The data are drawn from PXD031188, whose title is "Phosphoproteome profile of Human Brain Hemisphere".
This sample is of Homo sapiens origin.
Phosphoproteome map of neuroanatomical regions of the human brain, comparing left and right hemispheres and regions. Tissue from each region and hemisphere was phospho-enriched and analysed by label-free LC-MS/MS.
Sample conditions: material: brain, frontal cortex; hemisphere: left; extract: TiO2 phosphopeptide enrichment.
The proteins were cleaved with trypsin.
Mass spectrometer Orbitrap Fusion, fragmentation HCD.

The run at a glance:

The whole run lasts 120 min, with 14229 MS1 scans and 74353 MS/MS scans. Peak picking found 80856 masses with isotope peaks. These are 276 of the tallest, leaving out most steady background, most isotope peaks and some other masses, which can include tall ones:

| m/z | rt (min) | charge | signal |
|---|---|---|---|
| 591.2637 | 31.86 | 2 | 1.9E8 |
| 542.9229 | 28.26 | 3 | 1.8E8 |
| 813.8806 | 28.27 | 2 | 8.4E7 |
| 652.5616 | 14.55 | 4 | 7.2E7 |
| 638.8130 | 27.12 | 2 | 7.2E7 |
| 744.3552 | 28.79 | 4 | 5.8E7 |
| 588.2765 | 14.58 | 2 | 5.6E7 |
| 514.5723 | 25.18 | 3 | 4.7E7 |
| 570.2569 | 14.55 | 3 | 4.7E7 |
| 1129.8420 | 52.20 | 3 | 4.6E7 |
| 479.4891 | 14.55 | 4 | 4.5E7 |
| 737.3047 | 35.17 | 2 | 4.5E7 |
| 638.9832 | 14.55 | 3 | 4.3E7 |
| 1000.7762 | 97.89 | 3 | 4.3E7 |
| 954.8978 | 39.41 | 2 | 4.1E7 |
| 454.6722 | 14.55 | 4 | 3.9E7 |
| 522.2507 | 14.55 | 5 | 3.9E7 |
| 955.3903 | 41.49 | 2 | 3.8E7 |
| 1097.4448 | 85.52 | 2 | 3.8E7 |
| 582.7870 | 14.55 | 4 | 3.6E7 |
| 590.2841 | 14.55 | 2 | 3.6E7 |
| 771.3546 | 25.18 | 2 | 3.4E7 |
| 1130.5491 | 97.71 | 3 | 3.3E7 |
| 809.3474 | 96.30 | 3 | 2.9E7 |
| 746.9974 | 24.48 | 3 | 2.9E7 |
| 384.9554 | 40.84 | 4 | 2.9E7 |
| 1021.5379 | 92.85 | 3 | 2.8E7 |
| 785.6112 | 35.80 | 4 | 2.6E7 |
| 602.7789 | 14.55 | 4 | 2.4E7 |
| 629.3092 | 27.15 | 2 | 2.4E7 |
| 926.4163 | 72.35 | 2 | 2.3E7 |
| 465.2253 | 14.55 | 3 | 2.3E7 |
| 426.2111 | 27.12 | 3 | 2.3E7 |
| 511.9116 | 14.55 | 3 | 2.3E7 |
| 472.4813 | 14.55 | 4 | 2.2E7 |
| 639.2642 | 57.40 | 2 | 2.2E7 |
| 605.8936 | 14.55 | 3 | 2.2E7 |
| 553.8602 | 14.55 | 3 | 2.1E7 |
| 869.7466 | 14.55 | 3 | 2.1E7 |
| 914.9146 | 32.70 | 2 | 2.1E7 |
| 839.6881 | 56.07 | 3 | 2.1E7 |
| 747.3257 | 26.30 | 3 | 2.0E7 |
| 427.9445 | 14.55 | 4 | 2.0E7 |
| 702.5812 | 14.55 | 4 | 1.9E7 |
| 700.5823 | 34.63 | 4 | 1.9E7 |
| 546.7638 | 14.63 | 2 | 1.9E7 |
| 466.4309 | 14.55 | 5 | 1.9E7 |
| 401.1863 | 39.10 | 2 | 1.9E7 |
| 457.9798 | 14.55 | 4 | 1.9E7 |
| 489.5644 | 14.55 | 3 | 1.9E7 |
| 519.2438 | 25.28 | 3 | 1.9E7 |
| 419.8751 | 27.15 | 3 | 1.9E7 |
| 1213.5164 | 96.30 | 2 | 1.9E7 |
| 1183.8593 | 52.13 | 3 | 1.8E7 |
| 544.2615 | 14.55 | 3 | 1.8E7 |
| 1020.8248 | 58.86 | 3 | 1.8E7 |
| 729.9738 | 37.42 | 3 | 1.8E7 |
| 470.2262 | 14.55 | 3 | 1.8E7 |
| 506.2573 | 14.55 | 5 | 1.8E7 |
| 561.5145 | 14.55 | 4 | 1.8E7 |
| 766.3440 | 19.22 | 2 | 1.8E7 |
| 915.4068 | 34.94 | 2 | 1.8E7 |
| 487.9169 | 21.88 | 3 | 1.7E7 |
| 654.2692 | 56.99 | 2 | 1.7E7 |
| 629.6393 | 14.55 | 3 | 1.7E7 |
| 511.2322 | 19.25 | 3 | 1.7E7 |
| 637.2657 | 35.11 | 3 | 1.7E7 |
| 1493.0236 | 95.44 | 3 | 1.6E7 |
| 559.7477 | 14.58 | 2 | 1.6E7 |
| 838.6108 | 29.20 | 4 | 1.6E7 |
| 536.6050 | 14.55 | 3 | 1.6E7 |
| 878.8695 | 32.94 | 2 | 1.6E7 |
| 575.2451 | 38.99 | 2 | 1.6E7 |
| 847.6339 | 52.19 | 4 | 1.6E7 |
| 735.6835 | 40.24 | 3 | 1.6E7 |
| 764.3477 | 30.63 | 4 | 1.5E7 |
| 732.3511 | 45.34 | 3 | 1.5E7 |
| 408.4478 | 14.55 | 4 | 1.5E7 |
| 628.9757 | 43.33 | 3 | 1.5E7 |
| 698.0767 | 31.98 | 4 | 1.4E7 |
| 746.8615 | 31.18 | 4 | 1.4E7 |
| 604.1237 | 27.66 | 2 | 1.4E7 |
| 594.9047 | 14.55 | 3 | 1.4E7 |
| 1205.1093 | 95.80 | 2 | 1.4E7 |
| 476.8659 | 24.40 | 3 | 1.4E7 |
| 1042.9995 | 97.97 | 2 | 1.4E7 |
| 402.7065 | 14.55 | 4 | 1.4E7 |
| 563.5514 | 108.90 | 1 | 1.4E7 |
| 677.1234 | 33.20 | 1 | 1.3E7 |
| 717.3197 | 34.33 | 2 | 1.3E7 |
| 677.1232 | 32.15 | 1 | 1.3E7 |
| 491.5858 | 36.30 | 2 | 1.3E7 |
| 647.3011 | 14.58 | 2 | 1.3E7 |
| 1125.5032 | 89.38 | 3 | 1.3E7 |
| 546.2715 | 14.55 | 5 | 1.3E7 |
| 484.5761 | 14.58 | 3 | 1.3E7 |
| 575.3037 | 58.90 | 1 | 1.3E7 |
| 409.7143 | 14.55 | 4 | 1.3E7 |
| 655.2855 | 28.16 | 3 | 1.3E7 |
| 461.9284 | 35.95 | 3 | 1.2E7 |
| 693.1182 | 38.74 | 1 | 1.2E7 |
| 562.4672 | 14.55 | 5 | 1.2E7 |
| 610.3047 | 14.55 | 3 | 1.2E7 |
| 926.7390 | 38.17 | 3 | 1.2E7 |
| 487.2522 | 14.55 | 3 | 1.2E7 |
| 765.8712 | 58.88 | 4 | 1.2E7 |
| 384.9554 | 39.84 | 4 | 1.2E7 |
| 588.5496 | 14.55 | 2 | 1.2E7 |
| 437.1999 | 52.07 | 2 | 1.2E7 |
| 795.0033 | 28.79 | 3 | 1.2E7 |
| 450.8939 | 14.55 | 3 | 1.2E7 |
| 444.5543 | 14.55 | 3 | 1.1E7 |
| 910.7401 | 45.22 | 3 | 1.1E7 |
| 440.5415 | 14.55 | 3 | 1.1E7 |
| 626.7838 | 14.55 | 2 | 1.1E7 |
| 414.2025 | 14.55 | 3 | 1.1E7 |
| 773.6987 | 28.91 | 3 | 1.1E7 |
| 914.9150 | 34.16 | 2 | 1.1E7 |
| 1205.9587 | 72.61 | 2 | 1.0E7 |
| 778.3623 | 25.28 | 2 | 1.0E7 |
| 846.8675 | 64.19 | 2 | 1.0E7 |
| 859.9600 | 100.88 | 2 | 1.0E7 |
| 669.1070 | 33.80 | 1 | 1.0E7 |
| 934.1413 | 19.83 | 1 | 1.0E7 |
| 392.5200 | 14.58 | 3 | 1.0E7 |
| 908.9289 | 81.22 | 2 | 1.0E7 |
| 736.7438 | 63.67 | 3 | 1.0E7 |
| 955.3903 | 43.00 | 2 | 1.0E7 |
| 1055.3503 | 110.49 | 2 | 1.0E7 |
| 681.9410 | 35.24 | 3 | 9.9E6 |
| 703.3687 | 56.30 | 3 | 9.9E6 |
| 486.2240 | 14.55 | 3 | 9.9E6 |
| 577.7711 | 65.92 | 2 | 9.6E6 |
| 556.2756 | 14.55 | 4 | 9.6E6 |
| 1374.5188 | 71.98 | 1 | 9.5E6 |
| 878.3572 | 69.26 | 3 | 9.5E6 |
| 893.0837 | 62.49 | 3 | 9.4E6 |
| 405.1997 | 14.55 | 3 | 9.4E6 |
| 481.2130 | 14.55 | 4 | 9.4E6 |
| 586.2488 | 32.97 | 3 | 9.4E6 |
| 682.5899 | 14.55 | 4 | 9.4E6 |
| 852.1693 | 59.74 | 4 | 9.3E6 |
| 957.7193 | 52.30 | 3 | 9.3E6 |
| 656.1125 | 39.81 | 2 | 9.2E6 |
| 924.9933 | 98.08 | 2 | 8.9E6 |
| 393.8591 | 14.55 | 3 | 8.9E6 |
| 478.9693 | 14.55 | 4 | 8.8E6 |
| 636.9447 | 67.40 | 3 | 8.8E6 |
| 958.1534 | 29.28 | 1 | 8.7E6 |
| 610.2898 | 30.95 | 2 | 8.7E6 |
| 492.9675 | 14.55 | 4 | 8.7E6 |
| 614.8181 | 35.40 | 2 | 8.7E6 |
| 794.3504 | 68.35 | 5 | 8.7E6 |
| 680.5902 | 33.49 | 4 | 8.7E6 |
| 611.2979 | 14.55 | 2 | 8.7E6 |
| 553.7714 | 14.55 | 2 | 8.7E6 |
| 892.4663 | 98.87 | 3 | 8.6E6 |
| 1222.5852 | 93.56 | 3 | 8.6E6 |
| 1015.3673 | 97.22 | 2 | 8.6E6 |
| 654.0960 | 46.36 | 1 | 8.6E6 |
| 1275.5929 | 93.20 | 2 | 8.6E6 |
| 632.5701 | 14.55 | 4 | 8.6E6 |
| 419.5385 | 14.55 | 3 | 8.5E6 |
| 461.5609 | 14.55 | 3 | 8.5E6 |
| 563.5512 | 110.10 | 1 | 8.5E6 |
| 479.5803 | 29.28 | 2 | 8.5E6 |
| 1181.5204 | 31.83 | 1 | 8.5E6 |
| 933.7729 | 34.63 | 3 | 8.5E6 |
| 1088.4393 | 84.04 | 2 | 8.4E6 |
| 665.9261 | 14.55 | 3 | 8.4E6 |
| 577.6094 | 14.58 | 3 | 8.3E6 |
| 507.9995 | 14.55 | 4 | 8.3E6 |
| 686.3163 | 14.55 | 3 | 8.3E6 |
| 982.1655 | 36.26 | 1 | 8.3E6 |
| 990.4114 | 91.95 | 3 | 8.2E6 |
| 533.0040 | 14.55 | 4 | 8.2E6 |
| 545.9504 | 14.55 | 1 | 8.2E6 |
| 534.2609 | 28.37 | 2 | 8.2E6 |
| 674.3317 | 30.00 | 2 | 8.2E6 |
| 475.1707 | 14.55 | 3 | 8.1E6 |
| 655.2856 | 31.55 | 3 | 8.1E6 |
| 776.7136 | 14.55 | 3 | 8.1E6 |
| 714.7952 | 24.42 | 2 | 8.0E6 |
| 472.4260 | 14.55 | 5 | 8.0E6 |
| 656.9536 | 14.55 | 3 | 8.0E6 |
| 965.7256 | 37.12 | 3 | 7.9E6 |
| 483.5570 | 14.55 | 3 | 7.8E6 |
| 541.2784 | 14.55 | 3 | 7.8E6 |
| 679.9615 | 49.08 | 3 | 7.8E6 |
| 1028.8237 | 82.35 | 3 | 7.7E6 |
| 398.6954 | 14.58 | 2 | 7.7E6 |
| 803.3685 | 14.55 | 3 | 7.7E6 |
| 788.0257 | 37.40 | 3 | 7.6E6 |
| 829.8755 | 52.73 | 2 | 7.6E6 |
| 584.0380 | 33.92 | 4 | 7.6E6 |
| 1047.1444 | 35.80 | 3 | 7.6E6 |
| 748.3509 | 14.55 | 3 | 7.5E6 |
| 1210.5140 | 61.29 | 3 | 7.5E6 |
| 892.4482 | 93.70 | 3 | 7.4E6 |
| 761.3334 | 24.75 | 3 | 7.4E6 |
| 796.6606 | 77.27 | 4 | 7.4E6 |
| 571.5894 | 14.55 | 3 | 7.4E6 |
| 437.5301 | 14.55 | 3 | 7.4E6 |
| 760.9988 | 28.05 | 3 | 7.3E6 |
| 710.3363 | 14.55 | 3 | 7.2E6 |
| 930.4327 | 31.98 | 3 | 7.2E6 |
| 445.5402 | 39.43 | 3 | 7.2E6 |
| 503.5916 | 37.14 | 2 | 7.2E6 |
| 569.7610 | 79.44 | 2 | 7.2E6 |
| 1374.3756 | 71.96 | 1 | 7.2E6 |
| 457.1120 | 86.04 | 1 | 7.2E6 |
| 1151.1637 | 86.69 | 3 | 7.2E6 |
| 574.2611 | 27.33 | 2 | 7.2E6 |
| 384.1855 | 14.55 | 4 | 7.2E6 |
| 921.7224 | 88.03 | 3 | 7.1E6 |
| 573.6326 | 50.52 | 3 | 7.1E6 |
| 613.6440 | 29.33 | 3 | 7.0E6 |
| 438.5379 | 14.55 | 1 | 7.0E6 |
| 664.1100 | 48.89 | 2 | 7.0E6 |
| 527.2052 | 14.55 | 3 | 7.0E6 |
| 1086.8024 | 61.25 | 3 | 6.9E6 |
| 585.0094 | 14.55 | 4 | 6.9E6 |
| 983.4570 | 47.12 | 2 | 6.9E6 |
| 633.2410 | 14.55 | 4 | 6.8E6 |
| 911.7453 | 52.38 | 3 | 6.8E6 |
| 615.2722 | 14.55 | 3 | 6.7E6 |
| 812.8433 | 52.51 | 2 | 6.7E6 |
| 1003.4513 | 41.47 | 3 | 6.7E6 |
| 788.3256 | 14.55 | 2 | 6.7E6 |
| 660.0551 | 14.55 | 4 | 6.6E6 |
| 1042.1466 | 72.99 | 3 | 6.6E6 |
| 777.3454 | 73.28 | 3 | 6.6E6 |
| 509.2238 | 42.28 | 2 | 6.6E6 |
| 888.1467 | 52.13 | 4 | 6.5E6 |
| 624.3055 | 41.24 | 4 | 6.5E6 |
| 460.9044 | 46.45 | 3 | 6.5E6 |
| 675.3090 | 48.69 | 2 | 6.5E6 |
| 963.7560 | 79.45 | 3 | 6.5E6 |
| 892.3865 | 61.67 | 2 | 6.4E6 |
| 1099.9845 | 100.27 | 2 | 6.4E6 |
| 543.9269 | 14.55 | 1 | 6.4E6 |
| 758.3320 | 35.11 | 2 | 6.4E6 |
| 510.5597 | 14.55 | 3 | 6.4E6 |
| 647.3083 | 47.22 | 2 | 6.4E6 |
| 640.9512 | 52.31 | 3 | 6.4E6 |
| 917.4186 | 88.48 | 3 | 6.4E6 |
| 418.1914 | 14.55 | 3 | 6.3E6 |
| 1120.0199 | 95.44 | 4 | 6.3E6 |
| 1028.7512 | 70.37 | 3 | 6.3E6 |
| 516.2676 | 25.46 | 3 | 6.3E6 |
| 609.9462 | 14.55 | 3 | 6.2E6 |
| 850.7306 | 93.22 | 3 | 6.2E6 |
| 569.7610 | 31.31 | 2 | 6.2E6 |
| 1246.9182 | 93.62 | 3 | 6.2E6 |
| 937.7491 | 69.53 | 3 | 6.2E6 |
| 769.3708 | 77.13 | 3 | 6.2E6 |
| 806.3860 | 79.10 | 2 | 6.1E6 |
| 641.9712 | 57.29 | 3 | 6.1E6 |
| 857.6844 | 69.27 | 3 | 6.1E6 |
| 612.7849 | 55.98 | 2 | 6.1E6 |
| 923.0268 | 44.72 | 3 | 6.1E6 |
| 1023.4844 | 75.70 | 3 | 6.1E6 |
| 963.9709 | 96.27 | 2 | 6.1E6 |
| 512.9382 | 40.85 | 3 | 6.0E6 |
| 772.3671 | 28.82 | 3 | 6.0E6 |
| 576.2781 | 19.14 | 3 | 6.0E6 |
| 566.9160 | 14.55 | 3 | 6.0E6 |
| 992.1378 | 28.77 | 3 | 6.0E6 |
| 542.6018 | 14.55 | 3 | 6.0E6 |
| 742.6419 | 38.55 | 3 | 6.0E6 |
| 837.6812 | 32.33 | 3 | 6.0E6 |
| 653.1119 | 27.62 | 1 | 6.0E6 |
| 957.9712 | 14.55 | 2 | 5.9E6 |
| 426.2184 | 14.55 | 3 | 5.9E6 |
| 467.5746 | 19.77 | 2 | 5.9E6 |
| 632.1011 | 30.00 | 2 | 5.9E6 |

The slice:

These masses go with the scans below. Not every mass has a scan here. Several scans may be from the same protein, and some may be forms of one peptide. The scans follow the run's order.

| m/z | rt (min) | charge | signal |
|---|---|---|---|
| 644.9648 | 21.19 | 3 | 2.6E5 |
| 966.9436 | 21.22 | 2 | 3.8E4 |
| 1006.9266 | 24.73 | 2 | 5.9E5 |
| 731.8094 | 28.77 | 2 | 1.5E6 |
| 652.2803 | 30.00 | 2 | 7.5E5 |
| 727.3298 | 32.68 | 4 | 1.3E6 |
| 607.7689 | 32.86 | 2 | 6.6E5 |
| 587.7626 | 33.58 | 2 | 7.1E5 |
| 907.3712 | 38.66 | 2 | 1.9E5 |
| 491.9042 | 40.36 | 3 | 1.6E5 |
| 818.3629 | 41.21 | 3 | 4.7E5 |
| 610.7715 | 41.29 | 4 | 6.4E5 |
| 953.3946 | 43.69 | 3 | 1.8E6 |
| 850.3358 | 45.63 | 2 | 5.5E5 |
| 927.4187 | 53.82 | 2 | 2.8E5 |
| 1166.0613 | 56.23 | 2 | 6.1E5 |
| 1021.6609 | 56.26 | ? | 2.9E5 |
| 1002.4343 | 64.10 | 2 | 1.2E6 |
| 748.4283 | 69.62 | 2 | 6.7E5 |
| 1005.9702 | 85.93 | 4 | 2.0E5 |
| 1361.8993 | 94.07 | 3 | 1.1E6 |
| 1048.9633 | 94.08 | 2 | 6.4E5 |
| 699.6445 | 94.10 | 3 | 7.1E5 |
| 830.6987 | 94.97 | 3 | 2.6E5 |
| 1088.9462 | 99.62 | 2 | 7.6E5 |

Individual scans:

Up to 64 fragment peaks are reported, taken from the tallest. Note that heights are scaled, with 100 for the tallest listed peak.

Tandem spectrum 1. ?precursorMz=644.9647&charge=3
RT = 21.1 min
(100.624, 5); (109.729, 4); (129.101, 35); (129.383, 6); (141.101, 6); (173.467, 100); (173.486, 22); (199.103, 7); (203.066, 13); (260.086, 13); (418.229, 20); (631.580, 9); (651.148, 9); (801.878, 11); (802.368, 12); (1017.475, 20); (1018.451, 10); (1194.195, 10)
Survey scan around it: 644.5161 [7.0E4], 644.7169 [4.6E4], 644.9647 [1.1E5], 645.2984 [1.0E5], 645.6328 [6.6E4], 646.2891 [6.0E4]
Ions assigned:
  129.101 y1-H2O
  203.066 b2
  260.086 b3
  418.229 y4
  801.878 y17++
  1017.475 y11
Candidates, best first:
#1 SDGAPASDSKPGSSEAAPSSK (90%)
From: Brain acid soluble protein 1 (BASP1, P80723)

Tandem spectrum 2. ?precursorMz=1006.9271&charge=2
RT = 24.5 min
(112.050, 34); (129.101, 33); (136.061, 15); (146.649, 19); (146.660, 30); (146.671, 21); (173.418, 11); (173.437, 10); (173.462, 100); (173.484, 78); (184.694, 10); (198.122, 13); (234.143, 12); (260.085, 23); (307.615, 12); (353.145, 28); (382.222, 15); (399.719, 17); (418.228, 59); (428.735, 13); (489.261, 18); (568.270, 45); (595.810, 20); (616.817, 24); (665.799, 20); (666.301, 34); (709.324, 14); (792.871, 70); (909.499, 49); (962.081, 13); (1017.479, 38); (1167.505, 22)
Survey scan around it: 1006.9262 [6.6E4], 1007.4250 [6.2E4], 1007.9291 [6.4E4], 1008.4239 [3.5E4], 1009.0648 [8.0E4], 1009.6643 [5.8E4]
Compared with scan 1, the neutral mass is about 79.97 Da heavier. Recurring here: scan 1's b3, y4 and y11.
Ions assigned:
  129.101 y1-H2O
  234.143 y2
  260.085 b3
  418.228 y4
  489.261 y5
  616.817 y13++
  665.799 y14-NH3++
  792.871 y17-H3PO4++
  1017.479 y11
Candidates, best first:
#1 SDGAPAS(+79.97)DSKPGSSEAAPSSK (50%)
#2 SDGAPASDS(+79.97)KPGSSEAAPSSK (35%)
The fragments leave the site open.
From: Brain acid soluble protein 1 (BASP1, P80723)

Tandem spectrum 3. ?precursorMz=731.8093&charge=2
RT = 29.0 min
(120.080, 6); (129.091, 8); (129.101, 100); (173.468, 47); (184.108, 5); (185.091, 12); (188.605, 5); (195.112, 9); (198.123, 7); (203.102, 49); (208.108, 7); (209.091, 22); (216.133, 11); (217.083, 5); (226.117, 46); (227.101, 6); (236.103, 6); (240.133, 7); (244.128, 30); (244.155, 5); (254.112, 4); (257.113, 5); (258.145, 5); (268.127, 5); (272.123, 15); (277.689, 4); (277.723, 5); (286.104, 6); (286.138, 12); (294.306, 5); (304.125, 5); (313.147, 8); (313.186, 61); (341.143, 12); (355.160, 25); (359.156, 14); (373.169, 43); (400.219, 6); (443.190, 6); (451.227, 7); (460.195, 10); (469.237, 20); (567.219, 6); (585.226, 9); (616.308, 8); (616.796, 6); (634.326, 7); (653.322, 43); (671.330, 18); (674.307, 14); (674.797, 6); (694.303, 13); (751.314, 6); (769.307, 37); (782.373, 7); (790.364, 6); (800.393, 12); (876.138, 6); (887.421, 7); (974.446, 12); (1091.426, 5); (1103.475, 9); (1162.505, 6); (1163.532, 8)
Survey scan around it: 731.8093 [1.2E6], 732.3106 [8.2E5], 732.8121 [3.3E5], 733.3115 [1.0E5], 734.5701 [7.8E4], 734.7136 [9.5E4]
Ions assigned:
  120.080 immonium F
  185.091 y2-H2O
  203.102 y2
  216.133 a2
  226.117 b2-H2O
  227.101 b2-NH3
  244.128 b2
  272.123 y3-H3PO4
  313.186 internal-PSK
  355.160 b3-H2O
  359.156 y4-H3PO4
  373.169 b3
  400.219 internal-PSKS
  460.195 b4
  567.219 y5-H2O
  585.226 y5
  671.330 y7-H3PO4
  694.303 b6
  769.307 y7
Candidates, best first:
#1 DKESSFPSKSS(+79.97)PS (75%)
#2 DKESSFPSKS(+79.97)SPS (25%)
The fragments leave the site open.
From: Sodium-driven chloride bicarbonate exchanger (SLC4A10, Q6U841)

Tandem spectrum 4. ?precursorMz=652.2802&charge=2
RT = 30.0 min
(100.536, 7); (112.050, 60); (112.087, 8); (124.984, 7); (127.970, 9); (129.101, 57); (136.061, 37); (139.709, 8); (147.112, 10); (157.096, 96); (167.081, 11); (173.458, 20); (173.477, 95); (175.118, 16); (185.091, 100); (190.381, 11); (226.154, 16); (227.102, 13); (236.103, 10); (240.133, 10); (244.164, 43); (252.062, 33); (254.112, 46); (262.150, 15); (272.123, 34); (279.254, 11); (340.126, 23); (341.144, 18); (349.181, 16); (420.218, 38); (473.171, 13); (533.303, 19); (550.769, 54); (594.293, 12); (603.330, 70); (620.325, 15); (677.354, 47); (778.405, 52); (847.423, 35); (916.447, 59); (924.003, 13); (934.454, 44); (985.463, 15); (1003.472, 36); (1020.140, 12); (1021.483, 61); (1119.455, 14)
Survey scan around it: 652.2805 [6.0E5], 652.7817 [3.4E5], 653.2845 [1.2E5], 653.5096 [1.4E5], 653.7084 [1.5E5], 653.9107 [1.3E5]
Ions assigned:
  112.087 immonium R-NH3
  157.096 a2
  167.081 b2-H2O
  175.118 y1
  185.091 b2
  254.112 b3-H2O
  262.150 y2
  272.123 b3
  341.144 b4-H2O
  349.181 y3
  420.218 y4
  533.303 y5
  677.354 y7
  778.405 y8
  847.423 y9-H3PO4
  934.454 y10-H3PO4
  1021.483 y11-H3PO4
  1119.455 y11
Candidates, best first:
#1 SPSSS(+79.97)TGSIASSR (90%)
#2 SPSS(+79.97)STGSIASSR (10%)
The fragments leave the site open.
From: Disintegrin and metalloproteinase domain-containing protein 22 (ADAM22, Q9P0K1)

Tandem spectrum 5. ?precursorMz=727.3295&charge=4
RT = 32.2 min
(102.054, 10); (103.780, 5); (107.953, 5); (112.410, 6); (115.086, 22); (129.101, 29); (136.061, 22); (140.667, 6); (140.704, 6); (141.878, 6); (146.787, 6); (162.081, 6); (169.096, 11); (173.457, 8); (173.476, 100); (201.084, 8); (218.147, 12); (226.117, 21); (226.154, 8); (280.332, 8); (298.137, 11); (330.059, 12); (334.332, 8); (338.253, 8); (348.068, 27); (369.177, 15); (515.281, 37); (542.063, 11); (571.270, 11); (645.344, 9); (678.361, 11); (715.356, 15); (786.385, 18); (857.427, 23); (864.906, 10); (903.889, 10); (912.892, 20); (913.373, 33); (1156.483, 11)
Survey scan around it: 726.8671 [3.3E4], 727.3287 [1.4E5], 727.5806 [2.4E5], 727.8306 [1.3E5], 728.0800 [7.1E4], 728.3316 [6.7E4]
Ions assigned:
  102.054 immonium E
  129.101 y1-H2O
  218.147 y2
  298.137 internal-AEP
  369.177 b4-NH3
  515.281 y5
  571.270 internal-PKESE
  715.356 y7
  786.385 y8
  857.427 y9
  903.889 b17-H2O++
  912.892 b17++
  1156.483 b12-H3PO4
Candidates, best first:
#1 KAEGAATEEEGT(+79.97)PKESEPQAAAEPAEAK (30%)
#2 KAEGAATEEEGTPKES(+79.97)EPQAAAEPAEAK (20%)
#3 KAEGAAT(+79.97)EEEGTPKESEPQAAAEPAEAK (10%)
#4 another sequence or form (40%)
The fragments leave the site open.
From: Brain acid soluble protein 1 (BASP1, P80723), if the peptide is right

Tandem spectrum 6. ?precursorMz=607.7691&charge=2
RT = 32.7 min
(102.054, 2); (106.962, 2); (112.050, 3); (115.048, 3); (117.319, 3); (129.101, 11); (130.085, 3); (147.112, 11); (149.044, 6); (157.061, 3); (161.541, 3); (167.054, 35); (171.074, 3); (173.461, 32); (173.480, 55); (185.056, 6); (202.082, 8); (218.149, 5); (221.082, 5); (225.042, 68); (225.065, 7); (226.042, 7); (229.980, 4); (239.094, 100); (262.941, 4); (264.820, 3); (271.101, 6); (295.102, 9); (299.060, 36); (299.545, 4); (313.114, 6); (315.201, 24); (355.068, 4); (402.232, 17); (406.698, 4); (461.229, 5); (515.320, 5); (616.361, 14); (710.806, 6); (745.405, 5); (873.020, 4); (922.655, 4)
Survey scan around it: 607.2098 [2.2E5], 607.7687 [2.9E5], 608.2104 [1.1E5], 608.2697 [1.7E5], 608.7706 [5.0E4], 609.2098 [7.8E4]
Ions assigned:
  102.054 immonium E
  129.101 y1-H2O
  130.085 y1-NH3
  147.112 y1
  185.056 b2-NH3
  202.082 b2
  218.149 y2
  271.101 b3-H3PO4
  315.201 y3
  402.232 y4
  515.320 y5
  616.361 y6
  745.405 y7
Candidates, best first:
#1 SNS(+79.97)TETLSPAK (90%)
#2 SNST(+79.97)ETLSPAK (10%)
The fragments leave the site open.
From: Disintegrin and metalloproteinase domain-containing protein 22 (ADAM22, Q9P0K1)

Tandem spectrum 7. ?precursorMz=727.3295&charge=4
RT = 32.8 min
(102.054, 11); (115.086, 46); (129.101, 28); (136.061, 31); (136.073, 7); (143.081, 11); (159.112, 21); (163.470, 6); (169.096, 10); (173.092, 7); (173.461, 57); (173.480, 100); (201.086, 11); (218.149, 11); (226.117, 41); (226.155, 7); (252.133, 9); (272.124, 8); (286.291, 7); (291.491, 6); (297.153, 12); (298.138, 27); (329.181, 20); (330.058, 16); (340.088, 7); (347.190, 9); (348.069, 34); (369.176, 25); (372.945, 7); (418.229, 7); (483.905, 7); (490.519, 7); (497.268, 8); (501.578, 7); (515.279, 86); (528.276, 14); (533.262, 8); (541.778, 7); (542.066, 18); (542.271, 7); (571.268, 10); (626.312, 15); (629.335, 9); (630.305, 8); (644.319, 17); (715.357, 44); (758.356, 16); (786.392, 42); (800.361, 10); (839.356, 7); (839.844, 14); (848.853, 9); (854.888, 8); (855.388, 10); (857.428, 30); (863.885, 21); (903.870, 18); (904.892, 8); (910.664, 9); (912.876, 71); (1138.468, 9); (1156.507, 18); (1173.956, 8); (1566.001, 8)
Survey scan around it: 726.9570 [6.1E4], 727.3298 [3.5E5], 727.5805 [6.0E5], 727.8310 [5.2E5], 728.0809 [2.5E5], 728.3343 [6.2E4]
Ions assigned:
  102.054 immonium E
  115.086 internal-AA-CO
  129.101 y1-H2O
  143.081 internal-AA
  169.096 internal-PA
  173.092 internal-AT
  201.086 internal-AE
  218.149 y2
  226.117 internal-PQ
  226.155 internal-PK
  272.124 internal-AAE
  297.153 internal-PQA
  298.138 internal-AEP
  329.181 b3
  347.190 y3
  369.176 b4-NH3
  418.229 y4
  497.268 y5-H2O
  515.279 y5
  528.276 b6
  533.262 y11-NH3++
  541.778 y11++
  571.268 internal-PKESE
  626.312 y6-H2O
  629.335 b7
  644.319 y6
  715.357 y7
  758.356 b8
  786.392 y8
  839.356 b16-H2O++
  839.844 b16-NH3++
  857.428 y9
  863.885 b17-H3PO4++
  903.870 b17-H2O++
  912.876 b17++
  1156.507 b12-H3PO4
Candidates, best first:
#1 KAEGAATEEEGT(+79.97)PKESEPQAAAEPAEAK (80%)
#2 KAEGAATEEEGTPKES(+79.97)EPQAAAEPAEAK (10%)
#3 KAEGAAT(+79.97)EEEGTPKESEPQAAAEPAEAK (5%)
The fragments leave the site open.
From: Brain acid soluble protein 1 (BASP1, P80723)

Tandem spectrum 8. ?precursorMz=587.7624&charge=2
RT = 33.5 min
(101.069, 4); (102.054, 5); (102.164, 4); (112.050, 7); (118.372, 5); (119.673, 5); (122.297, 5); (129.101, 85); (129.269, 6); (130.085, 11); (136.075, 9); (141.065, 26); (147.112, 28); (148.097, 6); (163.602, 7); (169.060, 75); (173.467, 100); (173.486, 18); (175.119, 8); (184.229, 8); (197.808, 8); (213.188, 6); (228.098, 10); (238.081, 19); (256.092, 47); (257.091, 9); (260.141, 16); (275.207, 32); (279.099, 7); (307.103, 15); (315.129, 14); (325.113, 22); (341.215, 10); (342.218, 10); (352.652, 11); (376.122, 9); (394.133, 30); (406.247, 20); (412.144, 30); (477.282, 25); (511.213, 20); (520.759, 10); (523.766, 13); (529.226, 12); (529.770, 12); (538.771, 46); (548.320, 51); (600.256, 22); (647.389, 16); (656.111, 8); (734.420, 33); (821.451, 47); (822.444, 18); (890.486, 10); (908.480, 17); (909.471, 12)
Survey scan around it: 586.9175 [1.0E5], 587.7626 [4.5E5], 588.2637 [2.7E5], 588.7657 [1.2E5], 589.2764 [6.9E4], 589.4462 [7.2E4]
Ions assigned:
  129.101 y1-H2O
  130.085 y1-NH3
  147.112 y1
  169.060 b2-H3PO4
  256.092 b3-H3PO4
  260.141 internal-MK
  275.207 y2
  406.247 y3
  477.282 y4
  529.226 b6-H3PO4
  538.771 p-H3PO4++
  548.320 y5
  600.256 b7-H3PO4
  647.389 y6
  734.420 y7
  821.451 y8
  908.480 y9
Candidates, best first:
#1 (+42.01)-S(+79.97)GSSSVAAMKK (85%)
#2 (+42.01)-SGS(+79.97)SSVAAMKK (10%)
The fragments leave the site open.
From: Guanine nucleotide-binding protein G(I)/G(S)/G(O) subunit gamma-5 (GNG5, P63218)

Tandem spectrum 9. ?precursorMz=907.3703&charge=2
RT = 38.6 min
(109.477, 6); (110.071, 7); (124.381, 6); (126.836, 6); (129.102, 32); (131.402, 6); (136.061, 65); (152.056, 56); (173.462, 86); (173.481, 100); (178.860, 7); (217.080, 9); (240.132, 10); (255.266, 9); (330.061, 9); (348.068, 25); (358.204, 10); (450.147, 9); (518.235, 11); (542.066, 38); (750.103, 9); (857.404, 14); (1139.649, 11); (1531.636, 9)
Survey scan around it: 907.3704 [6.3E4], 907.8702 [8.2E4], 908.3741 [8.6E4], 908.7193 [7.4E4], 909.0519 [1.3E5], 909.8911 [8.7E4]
Ions assigned:
  129.102 y1-H2O
  217.080 b2
  358.204 y3
  518.235 y4
  857.404 y7
Candidates, best first:
#1 SETSSNPSS(+79.97)PEIC(+57.02)PNK (45%)
#2 SETSSNPS(+79.97)SPEIC(+57.02)PNK (15%)
#3 SETSS(+79.97)NPSSPEIC(+57.02)PNK (10%)
#4 SETS(+79.97)SNPSSPEIC(+57.02)PNK (10%)
#5 another sequence or form (20%)
The fragments leave the site open.
From: Rap1 GTPase-activating protein 2 (RAP1GAP2, Q684P5), if the peptide is right

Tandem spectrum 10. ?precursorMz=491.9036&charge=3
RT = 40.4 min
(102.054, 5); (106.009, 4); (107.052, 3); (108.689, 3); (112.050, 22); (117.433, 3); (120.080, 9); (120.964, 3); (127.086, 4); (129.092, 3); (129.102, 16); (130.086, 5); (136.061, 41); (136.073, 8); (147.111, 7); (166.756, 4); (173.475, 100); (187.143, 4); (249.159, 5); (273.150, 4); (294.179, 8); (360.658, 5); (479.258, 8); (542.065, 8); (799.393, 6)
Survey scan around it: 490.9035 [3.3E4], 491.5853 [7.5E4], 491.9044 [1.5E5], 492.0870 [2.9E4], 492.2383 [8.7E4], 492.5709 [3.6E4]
Ions assigned:
  102.054 immonium E
  120.080 immonium F
  129.102 b2++
  130.086 y1-NH3
  147.111 y1
  294.179 y2
  479.258 y4
Candidates, best first:
#1 KKS(+79.97)LDDEVNAFK (90%)
From: Septin-6 (SEPTIN6, Q14141)

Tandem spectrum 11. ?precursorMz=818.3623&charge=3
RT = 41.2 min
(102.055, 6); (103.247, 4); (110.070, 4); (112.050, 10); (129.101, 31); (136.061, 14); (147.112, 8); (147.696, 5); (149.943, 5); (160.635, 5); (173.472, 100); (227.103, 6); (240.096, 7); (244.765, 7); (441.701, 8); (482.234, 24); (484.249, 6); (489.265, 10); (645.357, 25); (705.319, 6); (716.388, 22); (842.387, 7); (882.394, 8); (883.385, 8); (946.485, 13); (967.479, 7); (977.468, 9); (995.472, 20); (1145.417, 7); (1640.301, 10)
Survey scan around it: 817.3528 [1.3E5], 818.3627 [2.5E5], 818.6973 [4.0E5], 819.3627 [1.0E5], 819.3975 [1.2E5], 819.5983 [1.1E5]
Ions assigned:
  102.055 immonium E
  110.070 immonium H
  129.101 y1-H2O
  147.112 y1
  441.701 b8++
  482.234 b4
  489.265 y4
  645.357 y6
  705.319 b13-H3PO4++
  716.388 y7
  882.394 b8
  946.485 y9
  967.479 a9
  977.468 b9-H2O
  995.472 b9
Candidates, best first:
#1 KSEHPESSLSS(+79.97)EEETAGVENVK (50%)
#2 KSEHPESSLS(+79.97)SEEETAGVENVK (40%)
#3 another sequence or form (10%)
The fragments leave the site open.
From: Receptor-type tyrosine-protein phosphatase N2 (PTPRN2, Q92932)

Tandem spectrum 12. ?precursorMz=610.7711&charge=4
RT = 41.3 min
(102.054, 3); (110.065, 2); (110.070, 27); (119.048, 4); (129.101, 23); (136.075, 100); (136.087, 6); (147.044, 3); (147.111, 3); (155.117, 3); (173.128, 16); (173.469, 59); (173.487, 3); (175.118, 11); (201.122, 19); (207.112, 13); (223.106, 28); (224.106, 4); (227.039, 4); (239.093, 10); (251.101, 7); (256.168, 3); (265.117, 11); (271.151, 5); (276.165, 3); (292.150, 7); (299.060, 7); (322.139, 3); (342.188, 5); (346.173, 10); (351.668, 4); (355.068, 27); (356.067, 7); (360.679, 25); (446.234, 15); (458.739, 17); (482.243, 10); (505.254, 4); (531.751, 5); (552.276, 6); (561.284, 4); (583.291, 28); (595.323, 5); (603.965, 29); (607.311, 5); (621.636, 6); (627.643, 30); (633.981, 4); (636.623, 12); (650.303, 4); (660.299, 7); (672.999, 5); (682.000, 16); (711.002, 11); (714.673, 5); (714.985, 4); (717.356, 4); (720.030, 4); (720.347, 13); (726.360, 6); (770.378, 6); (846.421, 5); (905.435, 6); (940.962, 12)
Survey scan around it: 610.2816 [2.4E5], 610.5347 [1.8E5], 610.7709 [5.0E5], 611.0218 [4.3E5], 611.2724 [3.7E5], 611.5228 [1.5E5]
Ions assigned:
  102.054 immonium E
  110.070 immonium H
  136.075 immonium Y
  173.128 a2
  175.118 y1
  201.122 b2
  271.151 internal-GGR
  292.150 y5++
  322.139 internal-SYA
  342.188 internal-AGGR
  346.173 b3-H2O
  360.679 y6++
  446.234 y4
  458.739 y8++
  583.291 y5
  720.347 y6
Candidates, best first:
#1 LSYAGGRPPSY(+79.97)AGS(+79.97)PVHHAAER (40%)
#2 LSYAGGRPPS(+79.97)YAGS(+79.97)PVHHAAER (35%)
#3 LSYAGGRPPS(+79.97)Y(+79.97)AGSPVHHAAER (5%)
#4 another sequence or form (20%)
The fragments leave the site open.
From: SRC kinase signaling inhibitor 1 (SRCIN1, Q9C0H9)

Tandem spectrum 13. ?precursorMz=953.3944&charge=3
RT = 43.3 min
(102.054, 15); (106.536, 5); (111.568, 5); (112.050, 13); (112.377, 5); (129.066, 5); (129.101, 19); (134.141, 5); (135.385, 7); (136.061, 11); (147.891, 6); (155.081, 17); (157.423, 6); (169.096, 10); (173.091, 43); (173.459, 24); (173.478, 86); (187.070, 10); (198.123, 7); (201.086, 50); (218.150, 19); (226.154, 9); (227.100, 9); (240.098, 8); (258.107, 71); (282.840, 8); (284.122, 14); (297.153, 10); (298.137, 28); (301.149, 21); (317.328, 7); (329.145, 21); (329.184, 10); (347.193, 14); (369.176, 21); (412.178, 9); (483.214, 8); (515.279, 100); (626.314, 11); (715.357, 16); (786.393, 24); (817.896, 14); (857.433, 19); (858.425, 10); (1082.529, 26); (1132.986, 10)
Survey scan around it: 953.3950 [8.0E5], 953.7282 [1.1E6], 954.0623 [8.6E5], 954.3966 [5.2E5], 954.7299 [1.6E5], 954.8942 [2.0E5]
Ions assigned:
  102.054 immonium E
  129.066 internal-GA
  129.101 y1-H2O
  169.096 internal-PA
  173.091 a2
  187.070 internal-EG
  201.086 b2
  218.150 y2
  226.154 internal-PK
  227.100 internal-EP
  240.098 b3-H2O
  258.107 b3
  297.153 internal-PQA
  298.137 internal-AEP
  301.149 a4
  329.145 b4
  329.184 y3-H2O
  347.193 y3
  369.176 internal-AAEP
  483.214 b6-H2O
  515.279 y5
  626.314 y6-H2O
  715.357 y7
  786.393 y8
  817.896 y16-H3PO4++
  857.433 y9
  1082.529 y11
Candidates, best first:
#1 AEGAATEEEGT(+79.97)PKES(+79.97)EPQAAAEPAEAK (65%)
#2 AEGAAT(+79.97)EEEGTPKES(+79.97)EPQAAAEPAEAK (25%)
The fragments leave the site open.
From: Brain acid soluble protein 1 (BASP1, P80723)

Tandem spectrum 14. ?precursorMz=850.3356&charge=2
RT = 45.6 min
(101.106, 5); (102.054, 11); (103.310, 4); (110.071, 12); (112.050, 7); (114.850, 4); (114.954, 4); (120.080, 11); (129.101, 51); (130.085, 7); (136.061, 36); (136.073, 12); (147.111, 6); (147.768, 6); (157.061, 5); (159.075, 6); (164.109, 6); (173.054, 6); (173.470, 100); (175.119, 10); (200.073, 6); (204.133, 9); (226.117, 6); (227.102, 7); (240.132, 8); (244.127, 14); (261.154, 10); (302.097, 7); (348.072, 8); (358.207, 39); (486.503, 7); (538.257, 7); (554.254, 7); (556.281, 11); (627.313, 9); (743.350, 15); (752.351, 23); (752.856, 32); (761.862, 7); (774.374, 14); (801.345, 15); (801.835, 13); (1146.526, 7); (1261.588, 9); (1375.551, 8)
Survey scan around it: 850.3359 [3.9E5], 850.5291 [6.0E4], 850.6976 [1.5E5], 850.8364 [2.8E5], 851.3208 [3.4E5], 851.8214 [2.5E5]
Ions assigned:
  101.106 a1
  102.054 immonium E
  120.080 immonium F
  129.101 y1-H2O
  130.085 y1-NH3
  147.111 y1
  204.133 y2
  226.117 b2-H2O
  227.102 b2-NH3
  244.127 b2
  261.154 y3
  358.207 y4
  627.313 y7-H3PO4
  774.374 y8-H3PO4
  801.345 p-H3PO4++
Candidates, best first:
#1 KDSGSSS(+79.97)VFAES(+79.97)PGGK (25%)
#2 KDSGS(+79.97)SSVFAES(+79.97)PGGK (25%)
#3 KDSGSS(+79.97)SVFAES(+79.97)PGGK (25%)
#4 KDS(+79.97)GSSSVFAES(+79.97)PGGK (20%)
The fragments leave the site open.
From: SRC kinase signaling inhibitor 1 (SRCIN1, Q9C0H9)

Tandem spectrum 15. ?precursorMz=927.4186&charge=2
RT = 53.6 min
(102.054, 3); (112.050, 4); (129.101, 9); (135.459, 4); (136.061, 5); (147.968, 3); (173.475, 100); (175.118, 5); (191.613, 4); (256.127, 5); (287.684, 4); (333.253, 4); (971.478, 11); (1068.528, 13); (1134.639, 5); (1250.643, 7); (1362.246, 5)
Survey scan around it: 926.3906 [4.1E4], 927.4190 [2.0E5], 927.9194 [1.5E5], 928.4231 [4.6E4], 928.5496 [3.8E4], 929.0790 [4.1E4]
Ions assigned:
  102.054 immonium E
  175.118 y1
  971.478 y10
  1068.528 y11
  1250.643 y13-H3PO4
Candidates, best first:
#1 TSETSIS(+79.97)PPGSSIGSPNR (55%)
#2 another sequence or form (45%)
From: Actin-binding LIM protein 3 (ABLIM3, O94929), if the peptide is right

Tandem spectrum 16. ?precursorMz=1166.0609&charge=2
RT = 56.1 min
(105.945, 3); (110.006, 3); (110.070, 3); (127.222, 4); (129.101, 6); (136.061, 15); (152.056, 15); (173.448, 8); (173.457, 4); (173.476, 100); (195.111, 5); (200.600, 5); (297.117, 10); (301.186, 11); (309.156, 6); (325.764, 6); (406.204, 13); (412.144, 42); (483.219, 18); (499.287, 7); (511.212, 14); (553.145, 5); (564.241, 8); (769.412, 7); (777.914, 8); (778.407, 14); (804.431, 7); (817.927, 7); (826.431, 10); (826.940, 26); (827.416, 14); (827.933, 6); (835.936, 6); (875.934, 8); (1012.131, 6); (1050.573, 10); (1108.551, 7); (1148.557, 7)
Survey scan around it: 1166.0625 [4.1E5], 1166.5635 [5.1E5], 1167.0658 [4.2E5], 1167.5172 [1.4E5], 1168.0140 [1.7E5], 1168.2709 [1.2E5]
Ions assigned:
  129.101 y1-H2O
  297.117 b3
  301.186 y3
  309.156 internal-PPN
  406.204 internal-PPPN
  412.144 b4
  483.219 a5
  499.287 y5
  511.212 b5
  564.241 b6-H2O
  777.914 y15-H3PO4++
  1050.573 y10-H3PO4
  1148.557 y10
Candidates, best first:
#1 (-17.03)-QGQDVAPPPNPVPQRTS(+79.97)PTGPK (75%)
#2 (-17.03)-QGQDVAPPPNPVPQRT(+79.97)SPTGPK (15%)
The fragments leave the site open.
From: Isoform 2 of Microtubule-associated protein RP/EB family member 3 (MAPRE3, Q9UPY8-2)

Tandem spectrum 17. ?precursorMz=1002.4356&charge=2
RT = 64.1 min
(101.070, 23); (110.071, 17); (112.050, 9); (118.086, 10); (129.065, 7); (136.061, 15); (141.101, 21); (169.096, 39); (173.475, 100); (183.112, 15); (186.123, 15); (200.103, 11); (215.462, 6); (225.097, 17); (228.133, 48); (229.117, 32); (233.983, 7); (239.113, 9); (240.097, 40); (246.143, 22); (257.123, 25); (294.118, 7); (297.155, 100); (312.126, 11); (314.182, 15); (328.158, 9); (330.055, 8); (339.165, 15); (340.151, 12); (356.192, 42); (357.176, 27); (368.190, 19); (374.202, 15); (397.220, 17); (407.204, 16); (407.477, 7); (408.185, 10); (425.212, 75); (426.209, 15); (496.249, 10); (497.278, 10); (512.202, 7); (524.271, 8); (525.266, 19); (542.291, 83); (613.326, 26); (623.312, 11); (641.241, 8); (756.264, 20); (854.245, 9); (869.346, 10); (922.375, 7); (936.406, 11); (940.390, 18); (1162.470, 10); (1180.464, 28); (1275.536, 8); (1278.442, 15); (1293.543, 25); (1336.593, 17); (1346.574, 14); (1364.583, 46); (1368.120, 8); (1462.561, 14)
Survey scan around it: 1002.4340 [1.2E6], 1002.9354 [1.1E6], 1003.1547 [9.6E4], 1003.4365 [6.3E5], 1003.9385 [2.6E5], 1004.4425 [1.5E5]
Ions assigned:
  101.070 immonium Q
  110.071 immonium H
  118.086 y1
  225.097 b2
  228.133 y2-H2O
  229.117 y2-NH3
  246.143 y2
  294.118 b3-H2O
  297.155 internal-PAQ
  312.126 b3
  328.158 internal-AQQ
  356.192 y3-H2O
  357.176 y3-NH3
  368.190 internal-APAQ
  374.202 y3
  397.220 a4
  407.204 b4-H2O
  425.212 b4
  525.266 y5-NH3
  542.291 y5
  613.326 y6
  623.312 b6
  936.406 b9-H3PO4
  1180.464 b11-H3PO4
  1278.442 b11
  1293.543 b12-H3PO4
  1364.583 b13-H3PO4
  1462.561 b13
Candidates, best first:
#1 HSSLPTES(+79.97)DEDIAPAQQV (95%)
From: AP-3 complex subunit delta-1 (AP3D1, O14617)

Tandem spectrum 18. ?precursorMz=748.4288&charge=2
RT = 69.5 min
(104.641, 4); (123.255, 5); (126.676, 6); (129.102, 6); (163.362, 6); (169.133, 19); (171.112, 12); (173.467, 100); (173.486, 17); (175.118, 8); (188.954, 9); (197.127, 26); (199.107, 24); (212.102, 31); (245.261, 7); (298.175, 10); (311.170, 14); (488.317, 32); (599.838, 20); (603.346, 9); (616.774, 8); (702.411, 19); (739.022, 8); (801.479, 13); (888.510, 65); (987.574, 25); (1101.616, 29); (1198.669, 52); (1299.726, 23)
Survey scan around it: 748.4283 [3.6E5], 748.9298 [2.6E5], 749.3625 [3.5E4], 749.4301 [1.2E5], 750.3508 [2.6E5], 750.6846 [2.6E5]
Ions assigned:
  169.133 a2
  175.118 y1
  197.127 b2
  298.175 b3
  599.838 y11++
  1198.669 y11
  1299.726 y12
Candidates, best first:
#1 VPTAAGAWLLRGQR (60%)
#2 another sequence or form (40%)
From: Lon protease homolog, mitochondrial (LONP1, P36776), if the peptide is right

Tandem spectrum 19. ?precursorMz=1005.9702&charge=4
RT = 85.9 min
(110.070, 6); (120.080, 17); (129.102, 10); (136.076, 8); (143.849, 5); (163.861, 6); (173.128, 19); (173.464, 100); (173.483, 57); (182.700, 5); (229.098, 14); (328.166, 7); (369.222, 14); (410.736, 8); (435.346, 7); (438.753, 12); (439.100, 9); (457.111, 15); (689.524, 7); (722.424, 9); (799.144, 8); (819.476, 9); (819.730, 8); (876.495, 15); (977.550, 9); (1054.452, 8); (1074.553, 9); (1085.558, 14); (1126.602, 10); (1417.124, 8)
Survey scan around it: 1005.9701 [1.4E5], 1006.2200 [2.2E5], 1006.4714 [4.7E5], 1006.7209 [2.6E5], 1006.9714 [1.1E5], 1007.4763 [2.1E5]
Ions assigned:
  120.080 immonium F
  136.076 immonium Y
  173.128 a2
  328.166 internal-PMV
  369.222 y3
  438.753 y8++
  722.424 y6
  819.476 y7
  876.495 y8
  977.550 y9
Candidates, best first:
#1 SLDPMVYMNDKS(+79.97)PLT(+79.97)PEKEVGYLEFTGPPQKPPR (20%)
#2 S(+79.97)LDPMVYMNDKS(+79.97)PLTPEKEVGYLEFTGPPQKPPR (15%)
#3 S(+79.97)LDPMVYMNDKSPLT(+79.97)PEKEVGYLEFTGPPQKPPR (5%)
#4 another sequence or form (60%)
The fragments leave the site open.
From: Protein-tyrosine kinase 2-beta (PTK2B, Q14289), if the peptide is right

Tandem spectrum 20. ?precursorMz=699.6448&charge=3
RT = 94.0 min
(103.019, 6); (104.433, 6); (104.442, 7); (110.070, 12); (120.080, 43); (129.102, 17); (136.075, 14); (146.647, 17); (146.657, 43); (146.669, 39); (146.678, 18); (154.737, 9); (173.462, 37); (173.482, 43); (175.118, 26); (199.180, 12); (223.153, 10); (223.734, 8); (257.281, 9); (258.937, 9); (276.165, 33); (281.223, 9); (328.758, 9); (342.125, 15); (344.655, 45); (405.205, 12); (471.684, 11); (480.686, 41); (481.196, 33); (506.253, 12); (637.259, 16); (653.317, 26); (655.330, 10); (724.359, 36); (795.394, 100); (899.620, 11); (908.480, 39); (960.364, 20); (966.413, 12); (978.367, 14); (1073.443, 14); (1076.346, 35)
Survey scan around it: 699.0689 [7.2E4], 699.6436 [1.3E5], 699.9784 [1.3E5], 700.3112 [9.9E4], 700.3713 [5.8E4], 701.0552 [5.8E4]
Ions assigned:
  110.070 immonium H
  120.080 immonium F
  175.118 y1
  223.153 a2
  276.165 y2
  342.125 internal-PED
  405.205 y3
  481.196 b4
  506.253 y4
  637.259 b6-H3PO4
  653.317 y5
  724.359 y6
  795.394 y7
  908.480 y8
  978.367 b9-H3PO4
  1076.346 b9
Candidates, best first:
#1 HIDDSS(+79.97)PEDLIAAFTETR (70%)
#2 HIDDS(+79.97)SPEDLIAAFTETR (30%)
The fragments leave the site open.
From: Reticulon-3 (RTN3, O95197)

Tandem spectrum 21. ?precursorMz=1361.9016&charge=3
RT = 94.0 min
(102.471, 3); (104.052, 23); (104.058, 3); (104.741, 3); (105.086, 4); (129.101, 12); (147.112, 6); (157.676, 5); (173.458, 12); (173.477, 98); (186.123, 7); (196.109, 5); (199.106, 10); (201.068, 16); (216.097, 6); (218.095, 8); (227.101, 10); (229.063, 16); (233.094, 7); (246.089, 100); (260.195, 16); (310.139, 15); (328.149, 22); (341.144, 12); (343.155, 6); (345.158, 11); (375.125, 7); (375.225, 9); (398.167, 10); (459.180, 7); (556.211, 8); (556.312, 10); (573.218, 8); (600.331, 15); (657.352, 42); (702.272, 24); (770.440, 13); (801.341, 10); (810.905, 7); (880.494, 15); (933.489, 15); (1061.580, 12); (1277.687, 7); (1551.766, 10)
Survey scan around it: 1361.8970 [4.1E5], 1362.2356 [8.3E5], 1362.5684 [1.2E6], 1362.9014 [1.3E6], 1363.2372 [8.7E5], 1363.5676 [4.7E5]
Ions assigned:
  104.052 immonium M
  129.101 y1-H2O
  147.112 y1
  199.106 internal-PE-CO
  218.095 a2
  227.101 internal-PE
  229.063 b2-NH3
  233.094 internal-TM
  246.089 b2
  260.195 y2
  310.139 internal-PET-H2O
  328.149 internal-PET
  341.144 internal-PQD
  345.158 b3
  375.225 y3
  398.167 internal-GPQD
  600.331 y5
  657.352 y6
  702.272 internal-PETMNE
  770.440 y7
  933.489 y8
  1061.580 y9
  1277.687 y11
Candidates, best first:
#1 MNVPETMNEVLDMS(+79.97)DDEGEDAMTGDTDKYLGPQDLK (40%)
#2 MNVPETMNEVLDMSDDEGEDAMT(+79.97)GDTDKYLGPQDLK (30%)
#3 MNVPET(+79.97)MNEVLDMSDDEGEDAMTGDTDKYLGPQDLK (15%)
#4 MNVPETMNEVLDMSDDEGEDAMTGDT(+79.97)DKYLGPQDLK (5%)
The fragments leave the site open.
From: Isoform 5 of Ankyrin-3 (ANK3, Q12955-7)

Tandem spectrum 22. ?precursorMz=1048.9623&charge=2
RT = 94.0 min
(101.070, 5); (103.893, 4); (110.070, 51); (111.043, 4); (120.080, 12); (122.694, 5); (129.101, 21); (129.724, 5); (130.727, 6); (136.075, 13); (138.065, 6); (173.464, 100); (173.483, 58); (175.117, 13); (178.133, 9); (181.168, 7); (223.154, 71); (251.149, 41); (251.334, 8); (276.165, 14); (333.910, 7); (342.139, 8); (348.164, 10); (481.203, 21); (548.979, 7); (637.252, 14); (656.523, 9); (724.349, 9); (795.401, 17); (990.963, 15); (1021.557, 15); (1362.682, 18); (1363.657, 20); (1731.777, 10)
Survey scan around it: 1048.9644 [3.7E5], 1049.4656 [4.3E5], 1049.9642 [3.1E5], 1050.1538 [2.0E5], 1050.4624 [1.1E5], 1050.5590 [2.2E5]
Ions assigned:
  110.070 immonium H
  120.080 immonium F
  175.117 y1
  223.154 a2
  251.149 b2
  276.165 y2
  348.164 b3-H2O
  481.203 b4
  637.252 b6-H3PO4
  724.349 y6
  795.401 y7
  1021.557 y9
  1362.682 y12
  1731.777 y15
Candidates, best first:
#1 HIDDSS(+79.97)PEDLIAAFTETR (80%)
#2 HIDDS(+79.97)SPEDLIAAFTETR (20%)
The fragments leave the site open.
From: Reticulon-3 (RTN3, O95197)

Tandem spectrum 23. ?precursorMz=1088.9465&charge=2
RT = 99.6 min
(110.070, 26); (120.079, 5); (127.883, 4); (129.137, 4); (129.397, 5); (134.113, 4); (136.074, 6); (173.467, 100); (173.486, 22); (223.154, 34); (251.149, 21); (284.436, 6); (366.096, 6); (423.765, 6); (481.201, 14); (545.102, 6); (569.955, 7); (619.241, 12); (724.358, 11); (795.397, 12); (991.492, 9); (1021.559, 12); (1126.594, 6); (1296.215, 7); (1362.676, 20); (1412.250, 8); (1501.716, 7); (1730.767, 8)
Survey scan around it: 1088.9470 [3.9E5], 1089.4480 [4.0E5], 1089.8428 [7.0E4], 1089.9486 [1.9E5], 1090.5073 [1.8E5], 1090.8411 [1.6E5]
Ions assigned:
  110.070 immonium H
  120.079 immonium F
  223.154 a2
  251.149 b2
  481.201 b4
  724.358 y6
  795.397 y7
  1021.559 y9
  1362.676 y12
Candidates, best first:
#1 HIDDS(+79.97)S(+79.97)PEDLIAAFTETR (90%)
From: Reticulon-3 (RTN3, O95197)

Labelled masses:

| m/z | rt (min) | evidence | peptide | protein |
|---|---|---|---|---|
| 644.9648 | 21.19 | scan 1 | SDGAPASDSKPGSSEAAPSSK | BASP1 |
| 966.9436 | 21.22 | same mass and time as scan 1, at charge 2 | SDGAPASDSKPGSSEAAPSSK | BASP1 |
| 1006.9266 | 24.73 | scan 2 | SDGAPAS(+79.97)DSKPGSSEAAPSSK (site uncertain) | BASP1 |
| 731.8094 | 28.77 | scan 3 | DKESSFPSKSS(+79.97)PS (site uncertain) | SLC4A10 |
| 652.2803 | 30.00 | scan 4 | SPSSS(+79.97)TGSIASSR (site uncertain) | ADAM22 |
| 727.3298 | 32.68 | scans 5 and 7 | KAEGAATEEEGT(+79.97)PKESEPQAAAEPAEAK (site uncertain) | BASP1 |
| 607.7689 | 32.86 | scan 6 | SNS(+79.97)TETLSPAK (site uncertain) | ADAM22 |
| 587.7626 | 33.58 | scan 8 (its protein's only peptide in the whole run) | (+42.01)-S(+79.97)GSSSVAAMKK (site uncertain) | GNG5 (rests on one peptide) |
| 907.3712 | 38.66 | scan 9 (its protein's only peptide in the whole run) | SETSSNPSS(+79.97)PEIC(+57.02)PNK (only a guess) | RAP1GAP2, if the peptide is right (rests on one peptide) |
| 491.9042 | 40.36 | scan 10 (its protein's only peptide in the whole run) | KKS(+79.97)LDDEVNAFK | SEPTIN6 (rests on one peptide) |
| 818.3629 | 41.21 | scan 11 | KSEHPESSLSS(+79.97)EEETAGVENVK (site uncertain) | PTPRN2 |
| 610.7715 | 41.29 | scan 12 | LSYAGGRPPSY(+79.97)AGS(+79.97)PVHHAAER (site uncertain) | SRCIN1 |
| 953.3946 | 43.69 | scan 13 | AEGAATEEEGT(+79.97)PKES(+79.97)EPQAAAEPAEAK (site uncertain) | BASP1 |
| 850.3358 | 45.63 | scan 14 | KDSGSSS(+79.97)VFAES(+79.97)PGGK (site uncertain) | SRCIN1 |
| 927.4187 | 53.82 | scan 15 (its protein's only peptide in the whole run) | TSETSIS(+79.97)PPGSSIGSPNR (uncertain) | ABLIM3, if the peptide is right (rests on one peptide) |
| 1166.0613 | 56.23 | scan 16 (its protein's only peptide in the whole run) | (-17.03)-QGQDVAPPPNPVPQRTS(+79.97)PTGPK (site uncertain) | MAPRE3 (rests on one peptide) |
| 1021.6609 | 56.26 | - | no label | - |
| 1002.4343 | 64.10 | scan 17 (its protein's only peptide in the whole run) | HSSLPTES(+79.97)DEDIAPAQQV | AP3D1 (rests on one peptide) |
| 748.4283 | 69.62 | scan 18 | VPTAAGAWLLRGQR (uncertain) | LONP1, if the peptide is right |
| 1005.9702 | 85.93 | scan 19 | SLDPMVYMNDKS(+79.97)PLT(+79.97)PEKEVGYLEFTGPPQKPPR (only a guess) | PTK2B, if the peptide is right |
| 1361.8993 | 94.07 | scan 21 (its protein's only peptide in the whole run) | MNVPETMNEVLDMS(+79.97)DDEGEDAMTGDTDKYLGPQDLK (site uncertain) | ANK3 (rests on one peptide) |
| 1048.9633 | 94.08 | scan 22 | HIDDSS(+79.97)PEDLIAAFTETR (site uncertain) | RTN3 |
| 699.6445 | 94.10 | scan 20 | HIDDSS(+79.97)PEDLIAAFTETR (site uncertain) | RTN3 |
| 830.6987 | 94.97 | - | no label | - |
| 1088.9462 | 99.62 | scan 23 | HIDDS(+79.97)S(+79.97)PEDLIAAFTETR | RTN3 |

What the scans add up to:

- Scans 1, 2, 7 and 13: 3 peptides of Brain acid soluble protein 1 (BASP1, P80723). These scans cover residues 25-52 and 164-184 of its 227 residues. Scan 5 may belong here too.
- Scans 4 and 6: 2 peptides of Disintegrin and metalloproteinase domain-containing protein 22 (ADAM22, Q9P0K1). These scans cover residues 855-878 of its 906 residues.
- Scans 12 and 14: 2 peptides of SRC kinase signaling inhibitor 1 (SRCIN1, Q9C0H9). These scans cover residues 330-351 and 511-526 of its 1183 residues.